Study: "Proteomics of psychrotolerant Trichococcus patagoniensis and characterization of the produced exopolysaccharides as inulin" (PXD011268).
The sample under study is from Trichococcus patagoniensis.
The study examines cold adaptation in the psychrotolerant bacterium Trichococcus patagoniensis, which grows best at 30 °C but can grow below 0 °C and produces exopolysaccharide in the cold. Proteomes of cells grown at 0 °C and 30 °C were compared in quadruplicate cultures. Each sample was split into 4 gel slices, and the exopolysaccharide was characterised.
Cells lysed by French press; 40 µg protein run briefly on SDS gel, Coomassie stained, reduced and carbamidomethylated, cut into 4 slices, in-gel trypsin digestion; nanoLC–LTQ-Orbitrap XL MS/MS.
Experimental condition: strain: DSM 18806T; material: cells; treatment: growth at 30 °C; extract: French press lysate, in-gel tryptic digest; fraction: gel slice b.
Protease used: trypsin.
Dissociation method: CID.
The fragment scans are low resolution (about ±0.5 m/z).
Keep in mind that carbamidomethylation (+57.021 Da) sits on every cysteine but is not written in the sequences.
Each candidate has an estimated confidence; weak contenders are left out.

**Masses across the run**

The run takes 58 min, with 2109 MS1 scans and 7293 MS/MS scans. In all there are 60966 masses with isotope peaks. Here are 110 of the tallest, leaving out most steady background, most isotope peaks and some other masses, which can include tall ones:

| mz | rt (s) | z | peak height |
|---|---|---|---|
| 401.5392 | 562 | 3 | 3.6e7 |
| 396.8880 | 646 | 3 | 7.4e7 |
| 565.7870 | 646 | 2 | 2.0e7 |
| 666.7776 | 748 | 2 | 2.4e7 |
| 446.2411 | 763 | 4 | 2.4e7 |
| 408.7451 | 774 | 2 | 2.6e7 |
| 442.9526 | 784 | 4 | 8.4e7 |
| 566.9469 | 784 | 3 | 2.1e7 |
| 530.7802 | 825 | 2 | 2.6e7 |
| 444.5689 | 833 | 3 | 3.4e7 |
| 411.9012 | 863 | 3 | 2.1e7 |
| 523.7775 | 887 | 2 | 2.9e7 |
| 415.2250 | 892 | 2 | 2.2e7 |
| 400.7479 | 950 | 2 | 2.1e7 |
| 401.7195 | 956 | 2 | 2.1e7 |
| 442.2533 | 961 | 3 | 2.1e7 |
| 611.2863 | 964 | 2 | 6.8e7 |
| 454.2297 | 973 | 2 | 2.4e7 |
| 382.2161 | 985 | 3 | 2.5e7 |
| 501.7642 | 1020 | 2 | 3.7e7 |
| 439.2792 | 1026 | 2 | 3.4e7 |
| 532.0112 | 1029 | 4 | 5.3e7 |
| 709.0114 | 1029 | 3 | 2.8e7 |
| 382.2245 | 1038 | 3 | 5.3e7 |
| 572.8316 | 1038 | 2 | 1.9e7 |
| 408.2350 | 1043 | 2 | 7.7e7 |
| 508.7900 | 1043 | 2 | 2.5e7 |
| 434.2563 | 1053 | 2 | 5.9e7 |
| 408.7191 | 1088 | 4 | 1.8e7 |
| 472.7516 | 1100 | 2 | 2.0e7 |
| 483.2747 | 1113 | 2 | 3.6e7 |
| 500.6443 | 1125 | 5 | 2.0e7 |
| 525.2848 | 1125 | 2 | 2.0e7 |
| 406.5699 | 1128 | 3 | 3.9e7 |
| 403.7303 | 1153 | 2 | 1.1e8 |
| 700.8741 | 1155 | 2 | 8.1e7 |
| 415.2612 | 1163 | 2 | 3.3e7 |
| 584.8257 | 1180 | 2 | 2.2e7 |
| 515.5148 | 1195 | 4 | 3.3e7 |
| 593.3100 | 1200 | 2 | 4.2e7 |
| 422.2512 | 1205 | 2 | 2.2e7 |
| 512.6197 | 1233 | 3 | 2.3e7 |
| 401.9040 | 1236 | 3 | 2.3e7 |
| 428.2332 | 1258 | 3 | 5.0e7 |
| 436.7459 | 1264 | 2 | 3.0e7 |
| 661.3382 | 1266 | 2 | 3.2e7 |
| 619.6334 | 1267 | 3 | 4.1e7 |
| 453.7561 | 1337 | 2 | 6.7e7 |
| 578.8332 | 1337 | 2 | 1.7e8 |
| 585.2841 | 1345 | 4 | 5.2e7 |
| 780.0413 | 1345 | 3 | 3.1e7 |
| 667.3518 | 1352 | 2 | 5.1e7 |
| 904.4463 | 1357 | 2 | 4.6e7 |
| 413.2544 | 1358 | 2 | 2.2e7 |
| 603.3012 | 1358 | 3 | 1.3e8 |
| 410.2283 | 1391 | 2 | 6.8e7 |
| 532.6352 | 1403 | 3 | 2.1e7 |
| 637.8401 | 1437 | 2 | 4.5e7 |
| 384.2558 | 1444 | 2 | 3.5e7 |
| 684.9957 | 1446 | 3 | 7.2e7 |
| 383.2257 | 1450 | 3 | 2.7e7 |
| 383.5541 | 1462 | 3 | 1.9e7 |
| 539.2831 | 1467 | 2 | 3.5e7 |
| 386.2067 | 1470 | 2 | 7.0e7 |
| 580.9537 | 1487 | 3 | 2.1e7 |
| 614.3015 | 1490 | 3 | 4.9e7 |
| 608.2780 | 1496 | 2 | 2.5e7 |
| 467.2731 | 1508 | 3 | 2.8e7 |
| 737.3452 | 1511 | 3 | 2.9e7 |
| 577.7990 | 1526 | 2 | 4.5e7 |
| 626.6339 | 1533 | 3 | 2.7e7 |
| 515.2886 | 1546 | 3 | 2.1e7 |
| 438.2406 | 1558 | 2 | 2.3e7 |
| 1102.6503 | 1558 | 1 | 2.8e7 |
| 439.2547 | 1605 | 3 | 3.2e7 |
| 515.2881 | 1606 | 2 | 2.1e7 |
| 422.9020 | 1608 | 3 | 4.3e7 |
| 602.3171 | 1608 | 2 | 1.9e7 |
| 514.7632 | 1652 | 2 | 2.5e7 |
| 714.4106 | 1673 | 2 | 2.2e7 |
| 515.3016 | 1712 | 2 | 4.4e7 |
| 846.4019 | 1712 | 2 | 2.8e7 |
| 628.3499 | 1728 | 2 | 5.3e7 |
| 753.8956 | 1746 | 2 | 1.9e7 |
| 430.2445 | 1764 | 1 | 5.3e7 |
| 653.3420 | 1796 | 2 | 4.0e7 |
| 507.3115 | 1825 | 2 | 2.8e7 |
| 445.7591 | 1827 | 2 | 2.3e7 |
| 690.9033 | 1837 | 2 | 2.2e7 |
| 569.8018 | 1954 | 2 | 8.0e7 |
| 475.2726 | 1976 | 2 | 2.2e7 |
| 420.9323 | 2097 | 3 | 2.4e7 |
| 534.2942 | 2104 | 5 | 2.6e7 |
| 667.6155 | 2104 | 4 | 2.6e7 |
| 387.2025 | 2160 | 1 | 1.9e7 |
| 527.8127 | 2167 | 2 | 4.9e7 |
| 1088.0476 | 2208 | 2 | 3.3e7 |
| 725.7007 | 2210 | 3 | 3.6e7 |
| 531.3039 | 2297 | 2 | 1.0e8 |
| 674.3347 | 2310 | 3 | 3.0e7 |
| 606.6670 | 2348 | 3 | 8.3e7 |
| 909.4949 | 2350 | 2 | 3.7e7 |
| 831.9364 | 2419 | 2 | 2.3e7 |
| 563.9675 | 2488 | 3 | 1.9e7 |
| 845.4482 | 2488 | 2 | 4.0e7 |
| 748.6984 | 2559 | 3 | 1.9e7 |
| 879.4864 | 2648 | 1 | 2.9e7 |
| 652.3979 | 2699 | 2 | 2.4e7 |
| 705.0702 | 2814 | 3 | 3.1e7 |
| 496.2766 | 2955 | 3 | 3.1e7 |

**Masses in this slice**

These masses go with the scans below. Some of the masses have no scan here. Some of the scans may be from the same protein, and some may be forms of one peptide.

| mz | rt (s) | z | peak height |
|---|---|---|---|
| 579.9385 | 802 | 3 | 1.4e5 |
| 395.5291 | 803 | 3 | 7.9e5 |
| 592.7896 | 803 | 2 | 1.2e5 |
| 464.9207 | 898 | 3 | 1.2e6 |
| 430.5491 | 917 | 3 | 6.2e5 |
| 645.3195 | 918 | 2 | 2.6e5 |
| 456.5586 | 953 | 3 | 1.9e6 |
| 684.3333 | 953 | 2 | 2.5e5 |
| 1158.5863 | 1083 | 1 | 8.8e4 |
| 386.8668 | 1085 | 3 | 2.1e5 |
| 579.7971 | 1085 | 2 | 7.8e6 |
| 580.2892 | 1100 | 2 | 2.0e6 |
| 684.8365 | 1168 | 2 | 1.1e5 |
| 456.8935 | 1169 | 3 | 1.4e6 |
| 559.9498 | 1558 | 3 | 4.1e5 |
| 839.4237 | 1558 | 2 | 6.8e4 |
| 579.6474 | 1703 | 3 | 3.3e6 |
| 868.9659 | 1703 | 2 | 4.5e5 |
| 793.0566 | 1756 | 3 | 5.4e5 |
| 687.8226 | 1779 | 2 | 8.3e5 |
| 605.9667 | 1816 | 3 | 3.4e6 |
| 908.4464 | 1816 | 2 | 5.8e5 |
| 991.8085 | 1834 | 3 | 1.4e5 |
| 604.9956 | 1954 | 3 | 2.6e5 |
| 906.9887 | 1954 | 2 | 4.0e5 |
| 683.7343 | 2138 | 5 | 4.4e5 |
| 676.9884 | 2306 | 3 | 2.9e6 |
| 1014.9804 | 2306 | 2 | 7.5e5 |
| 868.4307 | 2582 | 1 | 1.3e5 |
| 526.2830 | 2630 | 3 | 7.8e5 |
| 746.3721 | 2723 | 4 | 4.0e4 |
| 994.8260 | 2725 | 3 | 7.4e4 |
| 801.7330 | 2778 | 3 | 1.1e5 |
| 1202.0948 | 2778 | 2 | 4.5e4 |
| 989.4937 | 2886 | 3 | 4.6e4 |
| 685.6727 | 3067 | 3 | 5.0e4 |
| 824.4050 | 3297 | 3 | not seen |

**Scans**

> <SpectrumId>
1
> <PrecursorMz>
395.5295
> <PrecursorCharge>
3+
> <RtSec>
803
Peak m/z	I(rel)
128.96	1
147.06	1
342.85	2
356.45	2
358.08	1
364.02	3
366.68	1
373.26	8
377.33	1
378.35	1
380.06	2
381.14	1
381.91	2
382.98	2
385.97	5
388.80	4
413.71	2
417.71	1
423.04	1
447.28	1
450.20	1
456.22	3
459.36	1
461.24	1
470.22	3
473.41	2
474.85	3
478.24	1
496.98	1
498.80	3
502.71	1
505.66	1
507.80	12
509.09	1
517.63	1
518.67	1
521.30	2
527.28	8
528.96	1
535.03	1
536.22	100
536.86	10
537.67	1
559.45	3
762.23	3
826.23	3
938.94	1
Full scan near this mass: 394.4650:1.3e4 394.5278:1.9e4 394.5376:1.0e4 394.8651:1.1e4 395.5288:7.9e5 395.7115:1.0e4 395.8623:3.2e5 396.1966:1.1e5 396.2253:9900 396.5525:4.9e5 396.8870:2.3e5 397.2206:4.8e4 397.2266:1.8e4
Proposed sequence: IGDHCENIVK
Probability correct: 99%
Peak assignments:
- 536.22: y9²⁺
- 507.80: y8²⁺
- 527.28: y9-H2O²⁺
- 456.22: y4-NH3
- 470.22: b8²⁺
- 826.23: b7
- 498.80: y8-H2O²⁺
- 762.23: y6

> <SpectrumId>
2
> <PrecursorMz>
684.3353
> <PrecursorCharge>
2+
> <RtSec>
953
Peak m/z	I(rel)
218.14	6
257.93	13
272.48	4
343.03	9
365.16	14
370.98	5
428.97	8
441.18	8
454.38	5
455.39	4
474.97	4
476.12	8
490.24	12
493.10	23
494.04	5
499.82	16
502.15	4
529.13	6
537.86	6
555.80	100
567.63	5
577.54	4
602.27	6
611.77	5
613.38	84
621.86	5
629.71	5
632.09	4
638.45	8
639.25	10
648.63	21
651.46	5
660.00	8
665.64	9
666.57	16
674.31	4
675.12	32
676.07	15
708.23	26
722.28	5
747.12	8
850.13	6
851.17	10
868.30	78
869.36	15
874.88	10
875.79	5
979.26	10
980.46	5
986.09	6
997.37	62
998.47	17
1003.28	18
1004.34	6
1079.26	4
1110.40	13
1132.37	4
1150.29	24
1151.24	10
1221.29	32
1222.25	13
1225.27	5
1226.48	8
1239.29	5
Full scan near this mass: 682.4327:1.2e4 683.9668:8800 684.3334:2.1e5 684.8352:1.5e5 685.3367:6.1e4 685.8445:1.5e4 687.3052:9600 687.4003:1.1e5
Proposed sequence: AADLECSKQFAK
Probability correct: 99%
Peak assignments:
- 555.80: y9²⁺
- 613.38: y10²⁺
- 868.30: y7
- 997.37: y8
- 1221.29: b11
- 675.12: prec-H2O²⁺
- 708.23: y6
- 1150.29: b10
- 493.10: y4
- 648.63: y11²⁺
- 1003.28: b9
- 998.47: y8+i
- 869.36: y7+i
- 365.16: y3
- 1110.40: y9
- 1222.25: b11+i
- 257.93: b3
- 490.24: y8-H2O²⁺
- 1151.24: b10+i
- 851.17: y7-NH3
- 979.26: y8-H2O
- 343.03: a4
- 476.12: y4-NH3
- 747.12: b7
- 660.00: b6
- 1004.34: b9+i
- 218.14: y2
- 980.46: y8-H2O+i
- 494.04: y4+i
- 370.98: b4
- 632.09: a6
- 1132.37: b10-H2O

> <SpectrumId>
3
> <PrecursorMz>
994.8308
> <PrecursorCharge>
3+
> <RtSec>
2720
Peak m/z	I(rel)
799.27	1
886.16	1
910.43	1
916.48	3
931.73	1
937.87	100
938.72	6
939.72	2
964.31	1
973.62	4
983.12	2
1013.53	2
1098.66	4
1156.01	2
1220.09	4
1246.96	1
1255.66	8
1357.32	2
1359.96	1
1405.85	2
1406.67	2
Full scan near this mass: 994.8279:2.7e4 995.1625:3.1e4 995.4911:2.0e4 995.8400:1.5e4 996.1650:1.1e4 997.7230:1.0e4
Proposed sequence: GNPGM(+15.99)AQDGITLVDIAENDHQGLVQFVK
Probability correct: 90%
Peak assignments:
- 937.87: y26³⁺
- 1255.66: y23²⁺
- 1220.09: y22²⁺
- 1098.66: y20²⁺
- 1013.53: y18²⁺

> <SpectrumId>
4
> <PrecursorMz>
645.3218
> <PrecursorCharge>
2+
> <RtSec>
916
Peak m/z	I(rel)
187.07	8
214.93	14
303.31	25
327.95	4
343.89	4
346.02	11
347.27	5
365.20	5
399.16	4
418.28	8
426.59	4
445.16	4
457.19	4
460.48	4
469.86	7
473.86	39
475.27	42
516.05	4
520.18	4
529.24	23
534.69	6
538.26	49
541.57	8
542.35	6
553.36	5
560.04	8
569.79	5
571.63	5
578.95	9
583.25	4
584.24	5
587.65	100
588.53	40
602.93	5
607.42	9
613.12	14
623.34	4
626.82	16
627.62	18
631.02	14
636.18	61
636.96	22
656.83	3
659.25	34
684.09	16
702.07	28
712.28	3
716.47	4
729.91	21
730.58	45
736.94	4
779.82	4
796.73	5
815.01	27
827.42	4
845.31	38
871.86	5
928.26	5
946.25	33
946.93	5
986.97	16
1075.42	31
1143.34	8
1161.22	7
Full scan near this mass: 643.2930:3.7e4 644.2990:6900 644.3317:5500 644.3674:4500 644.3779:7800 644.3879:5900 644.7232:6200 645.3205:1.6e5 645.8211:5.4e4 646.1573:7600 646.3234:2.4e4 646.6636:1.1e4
Proposed sequence: DVETDAALGDRK
Probability correct: 99%
Peak assignments:
- 587.65: y11²⁺
- 636.18: prec-H2O²⁺
- 538.26: y10²⁺
- 730.58: y7
- 475.27: y4
- 473.86: y9²⁺
- 845.31: y8
- 659.25: y6
- 946.25: y9
- 1075.42: y10
- 702.07: b7
- 815.01: b8
- 303.31: y2
- 529.24: y10-H2O²⁺
- 684.09: b7-H2O
- 613.12: b6-H2O
- 214.93: b2
- 631.02: b6
- 578.95: y11-H2O²⁺
- 1143.34: b11
- 187.07: a2
- 418.28: y3
- 560.04: b5
- 928.26: y9-H2O
- 343.89: b3
- 457.19: y4-H2O
- 827.42: y8-H2O
- 445.16: b4
- 712.28: y7-H2O

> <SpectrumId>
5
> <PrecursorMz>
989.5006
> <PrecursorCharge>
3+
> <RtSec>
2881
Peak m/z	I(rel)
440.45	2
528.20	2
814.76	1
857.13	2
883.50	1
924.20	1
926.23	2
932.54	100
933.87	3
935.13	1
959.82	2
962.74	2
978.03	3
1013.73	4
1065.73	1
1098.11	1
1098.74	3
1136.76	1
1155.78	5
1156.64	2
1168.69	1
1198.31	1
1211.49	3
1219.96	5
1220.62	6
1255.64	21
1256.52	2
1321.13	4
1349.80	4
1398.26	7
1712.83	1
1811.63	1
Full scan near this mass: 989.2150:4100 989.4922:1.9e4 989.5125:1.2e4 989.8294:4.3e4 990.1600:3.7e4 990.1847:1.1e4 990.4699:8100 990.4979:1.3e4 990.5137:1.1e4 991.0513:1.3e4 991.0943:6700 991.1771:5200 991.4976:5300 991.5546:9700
Relative to scan 3, this peptide measures about 15.99 Da lighter. Shared peaks include scan 3's y18²⁺, y20²⁺ and y23²⁺. Shifted by that mass, divided by the ion's charge: scan 3's y26³⁺ to 932.54.
Proposed sequence: GNPGMAQDGITLVDIAENDHQGLVQFVK
Probability correct: 90%
Peak assignments:
- 932.54: y26³⁺
- 1255.64: y23²⁺
- 1398.26: y26²⁺
- 1220.62: y22²⁺
- 1155.78: b12
- 1349.80: y25²⁺
- 1013.73: y18²⁺
- 1321.13: y24²⁺
- 1098.74: y20²⁺
- 857.13: y15²⁺
- 1156.64: b12+i
- 528.20: b6
- 1712.83: y15

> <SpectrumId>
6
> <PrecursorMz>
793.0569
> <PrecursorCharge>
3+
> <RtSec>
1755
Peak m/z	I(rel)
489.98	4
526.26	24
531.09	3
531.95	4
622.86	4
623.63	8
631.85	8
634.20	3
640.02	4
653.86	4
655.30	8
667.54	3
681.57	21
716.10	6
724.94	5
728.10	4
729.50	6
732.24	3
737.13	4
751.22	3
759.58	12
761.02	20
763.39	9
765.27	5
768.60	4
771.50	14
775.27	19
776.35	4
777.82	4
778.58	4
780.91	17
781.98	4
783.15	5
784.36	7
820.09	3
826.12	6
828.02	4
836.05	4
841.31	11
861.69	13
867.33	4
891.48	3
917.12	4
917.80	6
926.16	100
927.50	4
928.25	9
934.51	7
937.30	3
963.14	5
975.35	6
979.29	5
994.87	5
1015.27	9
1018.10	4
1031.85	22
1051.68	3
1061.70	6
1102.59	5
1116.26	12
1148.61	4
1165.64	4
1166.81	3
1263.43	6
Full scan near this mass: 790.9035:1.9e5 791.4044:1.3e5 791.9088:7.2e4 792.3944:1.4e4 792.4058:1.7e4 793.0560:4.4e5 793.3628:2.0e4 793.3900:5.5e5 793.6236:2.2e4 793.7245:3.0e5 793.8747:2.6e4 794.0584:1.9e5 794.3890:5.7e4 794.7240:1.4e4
Proposed sequence: RYELTEVAVSDVSSDAEPNPAK
Probability correct: 99%
Peak assignments:
- 926.16: b17²⁺
- 526.26: y5
- 1031.85: b19²⁺
- 681.57: b12²⁺
- 775.27: b6-NH3
- 861.69: b16²⁺
- 1116.26: b21²⁺
- 841.31: y8
- 1015.27: y10
- 928.25: y9
- 623.63: b11-H2O²⁺ or b11-NH3²⁺
- 655.30: y6
- 1263.43: b11
- 1148.61: b10
- 776.35: b6-NH3+i
- 891.48: b7

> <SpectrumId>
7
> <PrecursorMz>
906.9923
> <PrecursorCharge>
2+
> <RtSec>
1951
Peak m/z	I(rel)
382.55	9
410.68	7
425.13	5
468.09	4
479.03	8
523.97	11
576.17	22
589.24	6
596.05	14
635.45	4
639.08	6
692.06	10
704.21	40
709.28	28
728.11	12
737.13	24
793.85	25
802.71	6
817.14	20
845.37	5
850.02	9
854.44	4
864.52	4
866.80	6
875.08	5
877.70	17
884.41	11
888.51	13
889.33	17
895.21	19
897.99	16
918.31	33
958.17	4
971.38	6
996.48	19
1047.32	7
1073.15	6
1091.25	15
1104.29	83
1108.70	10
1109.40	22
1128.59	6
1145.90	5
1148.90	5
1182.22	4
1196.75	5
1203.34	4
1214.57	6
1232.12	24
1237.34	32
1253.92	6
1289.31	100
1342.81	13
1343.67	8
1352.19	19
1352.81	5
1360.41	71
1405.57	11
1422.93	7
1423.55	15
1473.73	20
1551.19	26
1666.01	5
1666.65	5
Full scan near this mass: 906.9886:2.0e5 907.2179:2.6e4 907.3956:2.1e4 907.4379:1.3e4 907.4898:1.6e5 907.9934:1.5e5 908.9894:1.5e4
Proposed sequence: ILLIAGQGETLQDAQDK
Probability correct: 99%
Peak assignments:
- 1289.31: y12
- 1104.29: y10
- 1360.41: y13
- 704.21: y6
- 918.31: y8
- 1237.34: b12
- 709.28: b7
- 793.85: y15²⁺
- 1232.12: y11
- 737.13: y14²⁺
- 576.17: y5
- 1109.40: b11
- 1473.73: y14
- 817.14: y7
- 996.48: b10
- 895.21: b9
- 897.99: prec-H2O²⁺
- 1091.25: b11-H2O
- 1423.55: b14
- 728.11: y14-H2O²⁺
- 523.97: b5 or y9²⁺
- 1405.57: b14-H2O
- 692.06: b7-NH3
- 1047.32: y9
- 425.13: a4
- 1666.65: b16

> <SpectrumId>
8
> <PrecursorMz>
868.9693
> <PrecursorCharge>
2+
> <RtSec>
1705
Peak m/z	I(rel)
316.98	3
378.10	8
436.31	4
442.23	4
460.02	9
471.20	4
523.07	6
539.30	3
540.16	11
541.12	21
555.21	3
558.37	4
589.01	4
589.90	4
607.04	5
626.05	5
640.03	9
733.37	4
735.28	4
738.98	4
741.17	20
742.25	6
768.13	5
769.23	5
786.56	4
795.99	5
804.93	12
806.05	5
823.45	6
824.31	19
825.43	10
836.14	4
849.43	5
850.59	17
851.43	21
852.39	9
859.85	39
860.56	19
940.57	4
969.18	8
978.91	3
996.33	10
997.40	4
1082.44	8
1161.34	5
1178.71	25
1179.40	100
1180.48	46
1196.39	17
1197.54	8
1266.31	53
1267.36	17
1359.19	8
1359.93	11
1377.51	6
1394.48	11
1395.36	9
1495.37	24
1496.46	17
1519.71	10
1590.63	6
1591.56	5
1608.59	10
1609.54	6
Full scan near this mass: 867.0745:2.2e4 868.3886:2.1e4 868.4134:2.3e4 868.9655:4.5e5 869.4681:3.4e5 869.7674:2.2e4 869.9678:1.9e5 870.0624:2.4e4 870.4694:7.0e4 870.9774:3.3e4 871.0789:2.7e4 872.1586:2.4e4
Proposed sequence: KLTQSPLVETVYCAK
Probability correct: 99%
Peak assignments:
- 1179.40: y10
- 1266.31: y11
- 1180.48: y10+i
- 859.85: prec-H2O²⁺
- 1495.37: y13
- 541.12: y4 or b5-NH3
- 741.17: y6
- 860.56: prec-NH3²⁺
- 1496.46: y13+i
- 1267.36: y11+i
- 1196.39: b11
- 804.93: y14²⁺
- 540.16: b5-H2O
- 1394.48: y12
- 1608.59: y14
- 1519.71: b13
- 996.33: b9
- 640.03: y5
- 1395.36: y12+i
- 1197.54: b11+i
- 969.18: y8
- 378.10: y3
- 1082.44: y9
- 1609.54: y14+i
- 523.07: y4-H2O
- 1377.51: y12-NH3
- 742.25: y6+i
- 849.43: b8-H2O
- 1161.34: y10-H2O
- 768.13: b7
- 997.40: b9+i
- 471.20: b4

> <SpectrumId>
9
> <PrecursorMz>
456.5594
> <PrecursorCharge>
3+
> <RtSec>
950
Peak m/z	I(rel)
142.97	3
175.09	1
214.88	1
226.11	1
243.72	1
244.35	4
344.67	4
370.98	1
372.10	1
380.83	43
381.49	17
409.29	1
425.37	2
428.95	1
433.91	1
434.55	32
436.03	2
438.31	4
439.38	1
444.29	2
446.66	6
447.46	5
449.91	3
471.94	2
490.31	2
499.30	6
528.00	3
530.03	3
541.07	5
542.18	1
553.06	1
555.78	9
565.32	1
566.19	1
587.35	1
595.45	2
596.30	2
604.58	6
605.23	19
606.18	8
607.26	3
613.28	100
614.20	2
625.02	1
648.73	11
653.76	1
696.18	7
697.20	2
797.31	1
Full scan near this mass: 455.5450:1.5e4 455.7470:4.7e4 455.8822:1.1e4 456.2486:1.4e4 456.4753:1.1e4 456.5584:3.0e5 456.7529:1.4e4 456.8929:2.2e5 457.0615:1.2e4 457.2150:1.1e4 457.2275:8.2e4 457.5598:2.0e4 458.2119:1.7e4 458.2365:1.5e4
Same neutral mass as scan 2, in a different charge state and at about the same time. The peaks in common include that scan's y9²⁺, y10²⁺ and y11²⁺.
Proposed sequence: AADLECSKQFAK
Probability correct: 99%
Peak assignments:
- 613.28: y10²⁺
- 434.55: y7²⁺
- 605.23: y10-NH3²⁺
- 648.73: y11²⁺
- 555.78: y9²⁺
- 499.30: y8²⁺
- 438.31: b8²⁺
- 142.97: b2

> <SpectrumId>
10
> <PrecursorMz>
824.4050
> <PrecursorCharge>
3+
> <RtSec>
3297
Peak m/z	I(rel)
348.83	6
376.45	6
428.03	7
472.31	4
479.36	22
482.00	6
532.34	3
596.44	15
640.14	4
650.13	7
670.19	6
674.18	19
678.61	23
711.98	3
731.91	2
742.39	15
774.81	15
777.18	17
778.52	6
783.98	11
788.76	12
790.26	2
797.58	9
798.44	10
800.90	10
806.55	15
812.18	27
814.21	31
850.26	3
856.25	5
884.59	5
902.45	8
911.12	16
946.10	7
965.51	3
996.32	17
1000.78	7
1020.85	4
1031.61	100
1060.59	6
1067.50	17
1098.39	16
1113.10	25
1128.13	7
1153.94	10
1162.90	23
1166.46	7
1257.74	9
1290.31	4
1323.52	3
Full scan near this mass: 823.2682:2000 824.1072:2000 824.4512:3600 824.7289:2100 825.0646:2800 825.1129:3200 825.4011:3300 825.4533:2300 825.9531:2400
Proposed sequence: YGIPTAAYETFEDYEAAVAYVK
Probability correct: 90%
Peak assignments:
- 1031.61: b19²⁺
- 1162.90: b21²⁺
- 674.18: b7
- 996.32: b18²⁺ or y9-NH3
- 1067.50: b10
- 1257.74: y11
- 902.45: b16-H2O²⁺
- 1060.59: y19-H2O²⁺
- 1020.85: y18²⁺
- 532.34: b5

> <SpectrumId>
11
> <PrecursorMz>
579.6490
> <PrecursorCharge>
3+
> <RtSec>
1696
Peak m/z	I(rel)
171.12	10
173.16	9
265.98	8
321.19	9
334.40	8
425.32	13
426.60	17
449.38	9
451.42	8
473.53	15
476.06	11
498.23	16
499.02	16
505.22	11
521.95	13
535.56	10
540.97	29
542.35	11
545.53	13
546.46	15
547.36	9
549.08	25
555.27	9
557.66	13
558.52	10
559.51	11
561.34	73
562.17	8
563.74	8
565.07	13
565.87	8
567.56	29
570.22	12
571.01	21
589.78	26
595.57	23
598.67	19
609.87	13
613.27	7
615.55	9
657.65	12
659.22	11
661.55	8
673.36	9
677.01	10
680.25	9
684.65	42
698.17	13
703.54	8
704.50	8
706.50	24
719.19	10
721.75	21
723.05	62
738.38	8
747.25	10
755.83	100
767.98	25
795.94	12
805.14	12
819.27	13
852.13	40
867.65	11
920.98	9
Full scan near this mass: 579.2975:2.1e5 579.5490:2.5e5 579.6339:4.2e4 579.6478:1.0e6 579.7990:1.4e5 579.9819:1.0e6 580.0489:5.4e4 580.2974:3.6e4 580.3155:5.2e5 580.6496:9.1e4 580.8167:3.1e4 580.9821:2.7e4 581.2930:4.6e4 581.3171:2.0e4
Proposed sequence: KLTQSPLVETVYCAK
Probability correct: 95%
Peak assignments:
- 499.02: b9²⁺
- 698.17: y12²⁺
- 795.94: b14²⁺ or y14-H2O²⁺
- 805.14: y14²⁺
- 867.65: b8

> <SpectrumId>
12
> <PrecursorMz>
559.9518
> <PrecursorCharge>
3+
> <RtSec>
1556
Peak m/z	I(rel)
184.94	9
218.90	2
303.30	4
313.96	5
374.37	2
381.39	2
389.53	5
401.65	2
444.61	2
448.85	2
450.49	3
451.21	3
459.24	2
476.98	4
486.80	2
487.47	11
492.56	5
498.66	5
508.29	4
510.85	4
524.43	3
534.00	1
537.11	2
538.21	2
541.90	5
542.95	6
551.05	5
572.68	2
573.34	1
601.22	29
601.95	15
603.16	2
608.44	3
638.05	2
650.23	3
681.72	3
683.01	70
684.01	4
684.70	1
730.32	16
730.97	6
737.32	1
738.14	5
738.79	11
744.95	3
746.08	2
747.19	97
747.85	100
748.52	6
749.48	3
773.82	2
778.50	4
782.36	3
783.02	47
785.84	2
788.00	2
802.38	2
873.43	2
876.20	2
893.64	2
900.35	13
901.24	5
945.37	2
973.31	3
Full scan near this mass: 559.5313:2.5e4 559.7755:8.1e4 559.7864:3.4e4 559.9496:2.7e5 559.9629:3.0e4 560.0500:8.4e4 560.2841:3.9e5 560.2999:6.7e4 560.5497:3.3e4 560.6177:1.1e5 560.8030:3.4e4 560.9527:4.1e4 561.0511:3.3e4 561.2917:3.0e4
Proposed sequence: LAEYGENVLEAGEKR
Probability correct: 99%
Peak assignments:
- 747.85: y13²⁺
- 683.01: y12²⁺
- 783.02: y14²⁺
- 601.22: y11²⁺
- 738.79: y13-NH3²⁺ or y13-H2O²⁺
- 184.94: b2
- 313.96: b3
- 476.98: b4
- 508.29: y9²⁺
- 451.21: y8²⁺
- 572.68: y10²⁺
- 876.20: b8

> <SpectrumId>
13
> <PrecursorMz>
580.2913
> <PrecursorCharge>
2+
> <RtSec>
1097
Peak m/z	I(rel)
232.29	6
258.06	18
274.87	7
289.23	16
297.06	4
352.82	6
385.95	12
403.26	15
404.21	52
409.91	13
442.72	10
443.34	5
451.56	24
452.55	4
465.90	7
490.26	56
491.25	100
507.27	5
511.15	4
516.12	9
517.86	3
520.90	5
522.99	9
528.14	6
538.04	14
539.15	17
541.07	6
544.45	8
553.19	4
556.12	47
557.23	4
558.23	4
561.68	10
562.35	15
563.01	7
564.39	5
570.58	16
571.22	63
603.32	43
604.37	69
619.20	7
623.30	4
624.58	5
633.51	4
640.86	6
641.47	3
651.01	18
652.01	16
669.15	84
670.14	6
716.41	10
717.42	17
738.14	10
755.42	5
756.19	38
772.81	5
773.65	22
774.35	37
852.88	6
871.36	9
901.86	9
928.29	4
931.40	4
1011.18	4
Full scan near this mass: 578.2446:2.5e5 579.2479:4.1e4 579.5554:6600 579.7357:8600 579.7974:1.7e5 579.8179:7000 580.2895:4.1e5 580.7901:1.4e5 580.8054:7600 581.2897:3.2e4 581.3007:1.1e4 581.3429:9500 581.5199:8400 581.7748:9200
Proposed sequence: AGEQGLLSN(+0.98)GGR
Probability correct: 98%
Peak assignments:
- 491.25: y5
- 669.15: b7
- 604.37: y6
- 571.22: prec-H2O²⁺
- 404.21: y4
- 556.12: b6
- 756.19: b8
- 774.35: y8
- 451.56: y9²⁺
- 258.06: b3
- 539.15: b6-NH3
- 717.42: y7
- 289.23: y3
- 385.95: b4
- 516.12: y10²⁺
- 871.36: b9
- 232.29: y2
- 670.14: b7+i
- 928.29: b10
- 557.23: b6+i

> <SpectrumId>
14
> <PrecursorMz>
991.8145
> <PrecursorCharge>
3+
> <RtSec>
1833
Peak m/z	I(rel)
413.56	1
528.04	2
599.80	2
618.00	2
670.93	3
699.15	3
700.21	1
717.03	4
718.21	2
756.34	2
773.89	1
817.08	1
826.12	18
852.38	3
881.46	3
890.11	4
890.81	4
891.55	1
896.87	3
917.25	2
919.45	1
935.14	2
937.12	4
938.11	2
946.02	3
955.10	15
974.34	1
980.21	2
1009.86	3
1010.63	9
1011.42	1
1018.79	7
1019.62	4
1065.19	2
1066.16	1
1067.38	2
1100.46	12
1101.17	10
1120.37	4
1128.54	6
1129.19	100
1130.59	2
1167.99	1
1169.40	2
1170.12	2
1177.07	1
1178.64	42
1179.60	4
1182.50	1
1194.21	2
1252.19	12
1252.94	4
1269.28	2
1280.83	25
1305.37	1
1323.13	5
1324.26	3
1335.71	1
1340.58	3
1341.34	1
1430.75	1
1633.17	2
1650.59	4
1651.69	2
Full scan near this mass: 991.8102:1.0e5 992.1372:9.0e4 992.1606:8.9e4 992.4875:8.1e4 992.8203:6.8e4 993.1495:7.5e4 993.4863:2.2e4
Proposed sequence: LGDQGFVGYQEEPNVASDSKTETFVAGK
Probability correct: 99%
Peak assignments:
- 1129.19: y21²⁺
- 1178.64: y22²⁺
- 1280.83: y24²⁺
- 826.12: y16²⁺
- 955.10: y18²⁺
- 1252.19: y23²⁺
- 1100.46: y20²⁺
- 1010.63: y19-NH3²⁺
- 1018.79: y19²⁺
- 1323.13: b12
- 717.03: b7
- 1650.59: y16
- 937.12: b9
- 890.11: y17²⁺
- 1340.58: y13
- 699.15: b7-H2O
- 852.38: y8
- 1324.26: b12+i
- 1009.86: y19-H2O²⁺
- 1194.21: b11
- 1269.28: y12
- 980.21: y9
- 718.21: b7+i
- 1651.69: y16+i
- 938.11: b9+i
- 700.21: b7-H2O+i

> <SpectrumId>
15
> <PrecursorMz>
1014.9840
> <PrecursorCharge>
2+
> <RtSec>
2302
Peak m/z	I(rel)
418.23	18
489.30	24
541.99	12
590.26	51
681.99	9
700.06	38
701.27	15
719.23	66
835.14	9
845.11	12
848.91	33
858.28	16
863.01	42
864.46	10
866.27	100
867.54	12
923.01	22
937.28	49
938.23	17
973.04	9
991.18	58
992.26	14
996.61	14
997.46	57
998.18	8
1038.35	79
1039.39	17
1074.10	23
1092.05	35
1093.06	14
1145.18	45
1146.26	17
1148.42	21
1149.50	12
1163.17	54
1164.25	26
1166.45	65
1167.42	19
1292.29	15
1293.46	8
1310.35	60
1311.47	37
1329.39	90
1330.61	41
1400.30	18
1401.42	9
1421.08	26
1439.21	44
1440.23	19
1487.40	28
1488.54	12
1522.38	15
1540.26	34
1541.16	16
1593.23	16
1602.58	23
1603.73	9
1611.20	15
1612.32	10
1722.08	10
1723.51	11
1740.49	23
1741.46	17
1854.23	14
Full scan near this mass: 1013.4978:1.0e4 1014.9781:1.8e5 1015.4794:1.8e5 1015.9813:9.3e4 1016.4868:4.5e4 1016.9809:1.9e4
Proposed sequence: LAELDSAYQTAFETAENR
Probability correct: 99%
Peak assignments:
- 866.27: y7
- 1329.39: y11
- 1038.35: y9
- 719.23: y6
- 1166.45: y10
- 1310.35: b12
- 991.18: b9
- 1163.17: b11
- 590.26: y5
- 937.28: y8
- 1439.21: b13
- 863.01: b8
- 700.06: b7
- 1311.47: b12+i
- 1092.05: b10
- 1540.26: b14
- 1487.40: y13
- 1164.25: b11+i
- 1074.10: b10-H2O
- 1740.49: b16
- 1602.58: y14
- 923.01: y16²⁺
- 1167.42: y10+i
- 1440.23: b13+i
- 1400.30: y12
- 938.23: y8+i
- 1039.39: y9+i
- 1741.46: b16+i
- 858.28: y15²⁺
- 1541.16: b14+i
- 1292.29: b12-H2O
- 1522.38: b14-H2O
- 992.26: b9+i
- 1093.06: b10+i
- 541.99: b5
- 845.11: b8-H2O
- 1488.54: y13+i
- 1723.51: b16-NH3
- 1401.42: y12+i
- 1603.73: y14+i
- 681.99: b7-H2O
- 835.14: a8
- 1293.46: b12-H2O+i

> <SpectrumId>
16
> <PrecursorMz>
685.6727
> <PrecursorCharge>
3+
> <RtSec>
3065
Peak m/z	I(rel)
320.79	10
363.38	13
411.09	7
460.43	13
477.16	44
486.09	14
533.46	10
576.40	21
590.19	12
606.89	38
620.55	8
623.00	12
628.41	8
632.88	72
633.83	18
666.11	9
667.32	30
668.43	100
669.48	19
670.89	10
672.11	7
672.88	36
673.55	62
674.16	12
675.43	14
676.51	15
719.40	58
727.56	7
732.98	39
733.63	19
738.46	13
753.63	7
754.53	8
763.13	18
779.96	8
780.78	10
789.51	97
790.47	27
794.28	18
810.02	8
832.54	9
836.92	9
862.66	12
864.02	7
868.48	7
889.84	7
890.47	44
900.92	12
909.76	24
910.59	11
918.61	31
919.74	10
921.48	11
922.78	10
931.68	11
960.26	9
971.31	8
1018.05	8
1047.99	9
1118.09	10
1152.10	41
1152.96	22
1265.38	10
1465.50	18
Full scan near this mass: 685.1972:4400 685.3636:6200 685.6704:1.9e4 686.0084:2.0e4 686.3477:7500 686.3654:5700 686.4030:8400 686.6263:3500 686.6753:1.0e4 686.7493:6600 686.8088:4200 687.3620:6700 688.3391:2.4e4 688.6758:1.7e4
Proposed sequence: AFFAQTEEEVLAELNSTR
Probability correct: 99%
Peak assignments:
- 719.40: y6
- 477.16: y4
- 890.47: b16²⁺
- 732.98: b13²⁺
- 918.61: y16²⁺
- 1465.50: b13
- 363.38: y3
- 590.19: y5
- 666.11: b6
- 810.02: y14²⁺

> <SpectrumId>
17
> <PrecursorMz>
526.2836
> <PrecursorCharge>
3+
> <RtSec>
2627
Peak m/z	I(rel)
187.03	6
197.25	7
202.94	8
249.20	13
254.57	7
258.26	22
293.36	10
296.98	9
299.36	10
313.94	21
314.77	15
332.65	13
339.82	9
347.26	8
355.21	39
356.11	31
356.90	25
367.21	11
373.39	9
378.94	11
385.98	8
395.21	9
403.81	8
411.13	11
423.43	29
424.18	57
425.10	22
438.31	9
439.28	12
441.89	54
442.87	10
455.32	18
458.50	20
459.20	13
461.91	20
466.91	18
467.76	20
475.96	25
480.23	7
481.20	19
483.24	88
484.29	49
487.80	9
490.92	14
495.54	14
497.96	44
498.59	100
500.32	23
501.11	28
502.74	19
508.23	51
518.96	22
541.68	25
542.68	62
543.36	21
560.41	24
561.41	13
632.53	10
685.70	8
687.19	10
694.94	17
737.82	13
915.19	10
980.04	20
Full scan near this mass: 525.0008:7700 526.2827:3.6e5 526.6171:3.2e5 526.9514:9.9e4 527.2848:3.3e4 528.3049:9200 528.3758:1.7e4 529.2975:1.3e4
Proposed sequence: unknown

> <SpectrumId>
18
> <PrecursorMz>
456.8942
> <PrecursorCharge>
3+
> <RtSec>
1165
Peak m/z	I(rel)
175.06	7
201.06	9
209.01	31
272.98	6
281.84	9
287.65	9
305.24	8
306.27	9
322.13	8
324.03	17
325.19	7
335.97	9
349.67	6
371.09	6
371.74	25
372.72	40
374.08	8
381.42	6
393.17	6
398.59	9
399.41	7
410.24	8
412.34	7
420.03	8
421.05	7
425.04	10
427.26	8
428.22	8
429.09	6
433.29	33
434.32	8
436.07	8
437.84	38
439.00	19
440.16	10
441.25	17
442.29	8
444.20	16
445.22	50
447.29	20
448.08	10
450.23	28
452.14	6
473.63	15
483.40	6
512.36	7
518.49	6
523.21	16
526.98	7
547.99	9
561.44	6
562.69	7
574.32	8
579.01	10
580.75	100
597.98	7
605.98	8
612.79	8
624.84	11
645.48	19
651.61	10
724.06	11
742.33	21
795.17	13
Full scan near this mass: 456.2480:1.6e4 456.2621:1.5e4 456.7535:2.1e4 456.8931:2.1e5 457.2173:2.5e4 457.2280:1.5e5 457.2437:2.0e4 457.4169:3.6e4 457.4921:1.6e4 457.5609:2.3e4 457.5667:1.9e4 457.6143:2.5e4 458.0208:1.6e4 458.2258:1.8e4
Proposed sequence: AHDVSDVAHYVR
Probability correct: 99%
Peak assignments:
- 580.75: y10²⁺
- 372.72: y6²⁺
- 433.29: y11³⁺
- 209.01: b2
- 324.03: b3
- 523.21: y9²⁺
- 473.63: y8²⁺
- 795.17: b8
- 724.06: b7
- 547.99: b10²⁺
- 574.32: y4
- 420.03: y3-NH3
- 175.06: y1

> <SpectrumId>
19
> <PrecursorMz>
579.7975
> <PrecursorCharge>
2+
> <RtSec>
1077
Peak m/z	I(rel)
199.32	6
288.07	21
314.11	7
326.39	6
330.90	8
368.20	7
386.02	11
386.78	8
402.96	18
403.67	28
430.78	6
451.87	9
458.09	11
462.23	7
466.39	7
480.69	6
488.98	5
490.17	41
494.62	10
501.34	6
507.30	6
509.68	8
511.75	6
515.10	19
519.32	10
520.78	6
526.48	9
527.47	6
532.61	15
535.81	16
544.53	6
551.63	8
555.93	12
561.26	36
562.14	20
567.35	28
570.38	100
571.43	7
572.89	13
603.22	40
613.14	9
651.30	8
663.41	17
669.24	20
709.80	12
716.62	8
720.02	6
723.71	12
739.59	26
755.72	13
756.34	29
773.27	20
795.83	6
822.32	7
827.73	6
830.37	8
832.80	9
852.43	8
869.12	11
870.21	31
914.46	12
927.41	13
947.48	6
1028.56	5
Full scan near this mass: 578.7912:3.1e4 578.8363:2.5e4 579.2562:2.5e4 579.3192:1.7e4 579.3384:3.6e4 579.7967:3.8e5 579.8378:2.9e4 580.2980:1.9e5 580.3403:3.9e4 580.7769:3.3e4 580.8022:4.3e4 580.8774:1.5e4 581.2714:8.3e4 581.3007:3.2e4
Compared with scan 13, the neutral mass is about 0.99 Da lighter. Shared peaks include that scan's b4, b7 and b8.
Proposed sequence: AGEQGLLSNGGR
Probability correct: 99%
Peak assignments:
- 570.38: prec-H2O²⁺
- 490.17: y5
- 603.22: y6
- 870.21: b9
- 756.34: b8
- 669.24: b7
- 773.27: y8
- 402.96: y4
- 927.41: b10
- 386.02: b4
- 651.30: b7-H2O
- 852.43: b9-H2O
- 368.20: b4-H2O

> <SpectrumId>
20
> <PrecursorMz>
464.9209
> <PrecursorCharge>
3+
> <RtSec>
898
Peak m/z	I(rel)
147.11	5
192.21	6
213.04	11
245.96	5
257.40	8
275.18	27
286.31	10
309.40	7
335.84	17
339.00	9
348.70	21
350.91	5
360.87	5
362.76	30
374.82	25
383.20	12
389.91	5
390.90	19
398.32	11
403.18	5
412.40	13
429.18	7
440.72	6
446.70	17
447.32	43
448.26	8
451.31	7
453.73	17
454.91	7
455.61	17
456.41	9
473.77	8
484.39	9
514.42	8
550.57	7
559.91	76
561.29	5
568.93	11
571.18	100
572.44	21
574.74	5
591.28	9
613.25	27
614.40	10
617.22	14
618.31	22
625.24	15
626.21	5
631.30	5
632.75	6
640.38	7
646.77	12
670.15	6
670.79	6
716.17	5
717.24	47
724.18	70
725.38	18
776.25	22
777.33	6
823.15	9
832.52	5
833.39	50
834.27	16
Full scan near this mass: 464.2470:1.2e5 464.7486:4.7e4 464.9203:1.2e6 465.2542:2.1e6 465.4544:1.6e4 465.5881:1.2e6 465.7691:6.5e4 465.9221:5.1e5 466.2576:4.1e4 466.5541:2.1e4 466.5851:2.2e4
Proposed sequence: LVRDEYGIGDKK
Probability correct: 99%
Peak assignments:
- 559.91: b10²⁺
- 833.39: b7
- 447.32: y4
- 275.18: y2
- 613.25: b5
- 776.25: b6
- 390.90: y7²⁺
- 455.61: y8²⁺
- 834.27: b7+i
- 617.22: y6
- 213.04: b2
- 614.40: b5+i
- 484.39: b4
- 591.28: y10²⁺
- 473.77: b8²⁺
- 448.26: y4+i
- 309.40: y6²⁺
- 429.18: y4-H2O
- 640.38: y11²⁺
- 777.33: b6+i
- 147.11: y1

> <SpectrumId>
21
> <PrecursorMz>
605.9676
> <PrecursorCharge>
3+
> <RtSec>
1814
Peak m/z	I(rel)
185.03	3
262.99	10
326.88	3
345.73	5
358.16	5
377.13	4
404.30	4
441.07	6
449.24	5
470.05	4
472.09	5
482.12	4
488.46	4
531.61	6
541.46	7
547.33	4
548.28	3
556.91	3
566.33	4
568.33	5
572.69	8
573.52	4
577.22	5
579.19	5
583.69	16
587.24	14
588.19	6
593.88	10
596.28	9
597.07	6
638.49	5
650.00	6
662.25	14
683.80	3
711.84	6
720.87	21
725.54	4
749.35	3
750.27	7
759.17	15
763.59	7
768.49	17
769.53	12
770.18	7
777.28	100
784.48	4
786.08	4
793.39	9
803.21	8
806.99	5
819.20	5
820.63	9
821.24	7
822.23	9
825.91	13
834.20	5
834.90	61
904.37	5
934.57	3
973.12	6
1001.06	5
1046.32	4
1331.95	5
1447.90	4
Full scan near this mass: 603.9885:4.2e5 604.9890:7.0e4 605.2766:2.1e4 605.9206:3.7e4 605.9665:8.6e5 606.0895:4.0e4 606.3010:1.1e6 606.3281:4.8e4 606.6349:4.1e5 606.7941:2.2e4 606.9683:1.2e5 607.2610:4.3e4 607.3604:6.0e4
Proposed sequence: EKEKGEPVESVDLLDE
Probability correct: 90%
Peak assignments:
- 777.28: b14²⁺
- 834.90: b15²⁺
- 720.87: b13²⁺
- 768.49: b14-H2O²⁺
- 587.24: y5-NH3
- 825.91: b15-H2O²⁺
- 262.99: y2
- 588.19: y5-NH3+i
- 358.16: y3-H2O
- 449.24: b8²⁺

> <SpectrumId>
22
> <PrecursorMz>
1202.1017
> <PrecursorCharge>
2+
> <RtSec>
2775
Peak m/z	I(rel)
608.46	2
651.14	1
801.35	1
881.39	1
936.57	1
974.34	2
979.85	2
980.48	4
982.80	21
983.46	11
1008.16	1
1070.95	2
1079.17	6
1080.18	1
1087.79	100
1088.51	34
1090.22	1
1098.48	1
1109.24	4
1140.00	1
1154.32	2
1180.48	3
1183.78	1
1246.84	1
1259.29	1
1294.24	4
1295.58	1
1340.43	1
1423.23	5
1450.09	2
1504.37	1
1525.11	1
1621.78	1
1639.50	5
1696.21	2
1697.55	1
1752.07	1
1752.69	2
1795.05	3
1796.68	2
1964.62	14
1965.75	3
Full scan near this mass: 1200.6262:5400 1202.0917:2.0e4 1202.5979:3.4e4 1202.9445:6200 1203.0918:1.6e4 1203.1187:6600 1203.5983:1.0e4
Proposed sequence: DIPLPDLDTENAECIVYAAGVK
Probability correct: 99%
Peak assignments:
- 1087.79: y20²⁺
- 982.80: y18²⁺
- 1964.62: y18
- 1639.50: y15
- 1965.75: y18+i
- 1180.48: y11
- 1752.69: y16

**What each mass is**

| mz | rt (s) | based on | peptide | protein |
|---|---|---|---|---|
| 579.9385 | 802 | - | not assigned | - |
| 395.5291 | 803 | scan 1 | IGDHCENIVK | Phosphate:Na+ symporter (A0A2T5IPQ2) |
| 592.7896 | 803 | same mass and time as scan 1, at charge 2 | IGDHCENIVK | Phosphate:Na+ symporter (A0A2T5IPQ2) |
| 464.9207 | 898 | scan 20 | LVRDEYGIGDKK | recA |
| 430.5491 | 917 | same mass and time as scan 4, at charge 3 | DVETDAALGDRK | P-type Ca(2+) transporter (A0A2T5IMW7) |
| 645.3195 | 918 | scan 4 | DVETDAALGDRK | P-type Ca(2+) transporter (A0A2T5IMW7) |
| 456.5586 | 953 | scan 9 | AADLECSKQFAK | purD |
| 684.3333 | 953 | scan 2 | AADLECSKQFAK | purD |
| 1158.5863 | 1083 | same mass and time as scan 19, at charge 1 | AGEQGLLSNGGR | purD |
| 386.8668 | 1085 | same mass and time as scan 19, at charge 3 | AGEQGLLSNGGR | purD |
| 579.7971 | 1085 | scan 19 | AGEQGLLSNGGR | purD |
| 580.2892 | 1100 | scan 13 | AGEQGLLSN(+0.98)GGR | purD |
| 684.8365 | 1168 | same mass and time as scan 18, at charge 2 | AHDVSDVAHYVR | zwf |
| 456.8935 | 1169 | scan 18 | AHDVSDVAHYVR | zwf |
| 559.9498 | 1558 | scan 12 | LAEYGENVLEAGEKR | P-type Ca(2+) transporter (A0A2T5IMW7) |
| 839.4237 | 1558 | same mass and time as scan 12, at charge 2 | LAEYGENVLEAGEKR | P-type Ca(2+) transporter (A0A2T5IMW7) |
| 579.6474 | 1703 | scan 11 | KLTQSPLVETVYCAK | purD |
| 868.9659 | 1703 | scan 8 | KLTQSPLVETVYCAK | purD |
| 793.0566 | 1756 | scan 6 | RYELTEVAVSDVSSDAEPNPAK | Zinc transport system substrate-binding protein (A0A2T5IPC5) |
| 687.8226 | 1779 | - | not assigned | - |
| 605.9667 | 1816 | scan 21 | EKEKGEPVESVDLLDE | recA |
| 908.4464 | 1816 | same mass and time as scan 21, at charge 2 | EKEKGEPVESVDLLDE | recA |
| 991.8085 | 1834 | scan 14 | LGDQGFVGYQEEPNVASDSKTETFVAGK | zwf |
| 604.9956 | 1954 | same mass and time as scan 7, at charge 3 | ILLIAGQGETLQDAQDK | purD |
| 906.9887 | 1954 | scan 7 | ILLIAGQGETLQDAQDK | purD |
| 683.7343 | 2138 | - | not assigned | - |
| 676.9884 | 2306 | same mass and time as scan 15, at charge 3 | LAELDSAYQTAFETAENR | Zinc transport system substrate-binding protein (A0A2T5IPC5) |
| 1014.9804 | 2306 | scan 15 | LAELDSAYQTAFETAENR | Zinc transport system substrate-binding protein (A0A2T5IPC5) |
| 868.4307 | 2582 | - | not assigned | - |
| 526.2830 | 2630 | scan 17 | not assigned | - |
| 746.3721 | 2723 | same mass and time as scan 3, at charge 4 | GNPGM(+15.99)AQDGITLVDIAENDHQGLVQFVK | purD |
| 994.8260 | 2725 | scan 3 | GNPGM(+15.99)AQDGITLVDIAENDHQGLVQFVK | purD |
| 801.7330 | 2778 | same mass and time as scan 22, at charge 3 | DIPLPDLDTENAECIVYAAGVK | purD |
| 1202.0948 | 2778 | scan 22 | DIPLPDLDTENAECIVYAAGVK | purD |
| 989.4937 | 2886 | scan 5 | GNPGMAQDGITLVDIAENDHQGLVQFVK | purD |
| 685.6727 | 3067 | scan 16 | AFFAQTEEEVLAELNSTR | P-type Ca(2+) transporter (A0A2T5IMW7) |
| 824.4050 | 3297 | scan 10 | YGIPTAAYETFEDYEAAVAYVK | purD |

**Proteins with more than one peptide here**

- Scans 2, 3, 5, 7, 8, 9, 10, 11, 13, 19 and 22: 7 peptides of Phosphoribosylamine--glycine ligase (purD, A0A2T5IIJ8). These scans cover residues 18-60, 97-108, 114-135 and 345-395 of its 424 residues.
- Scans 4, 12 and 16: 3 peptides of P-type Ca(2+) transporter (C8U37_10563, A0A2T5IMW7). These scans cover residues 9-26, 38-52 and 185-196 of its 890 residues.
- Scans 6 and 15: 2 peptides of Zinc transport system substrate-binding protein (C8U37_10356, A0A2T5IPC5). These scans cover residues 189-206 and 221-242 of its 316 residues.
- Scans 14 and 18: 2 peptides of Glucose-6-phosphate 1-dehydrogenase (zwf, A0A2T5IIY8). These scans cover residues 84-95 and 295-322 of its 501 residues.
- Scans 20 and 21: 2 peptides of Protein RecA (recA, A0A2T5ILH1). These scans cover residues 324-335 and 341-356 of its 356 residues.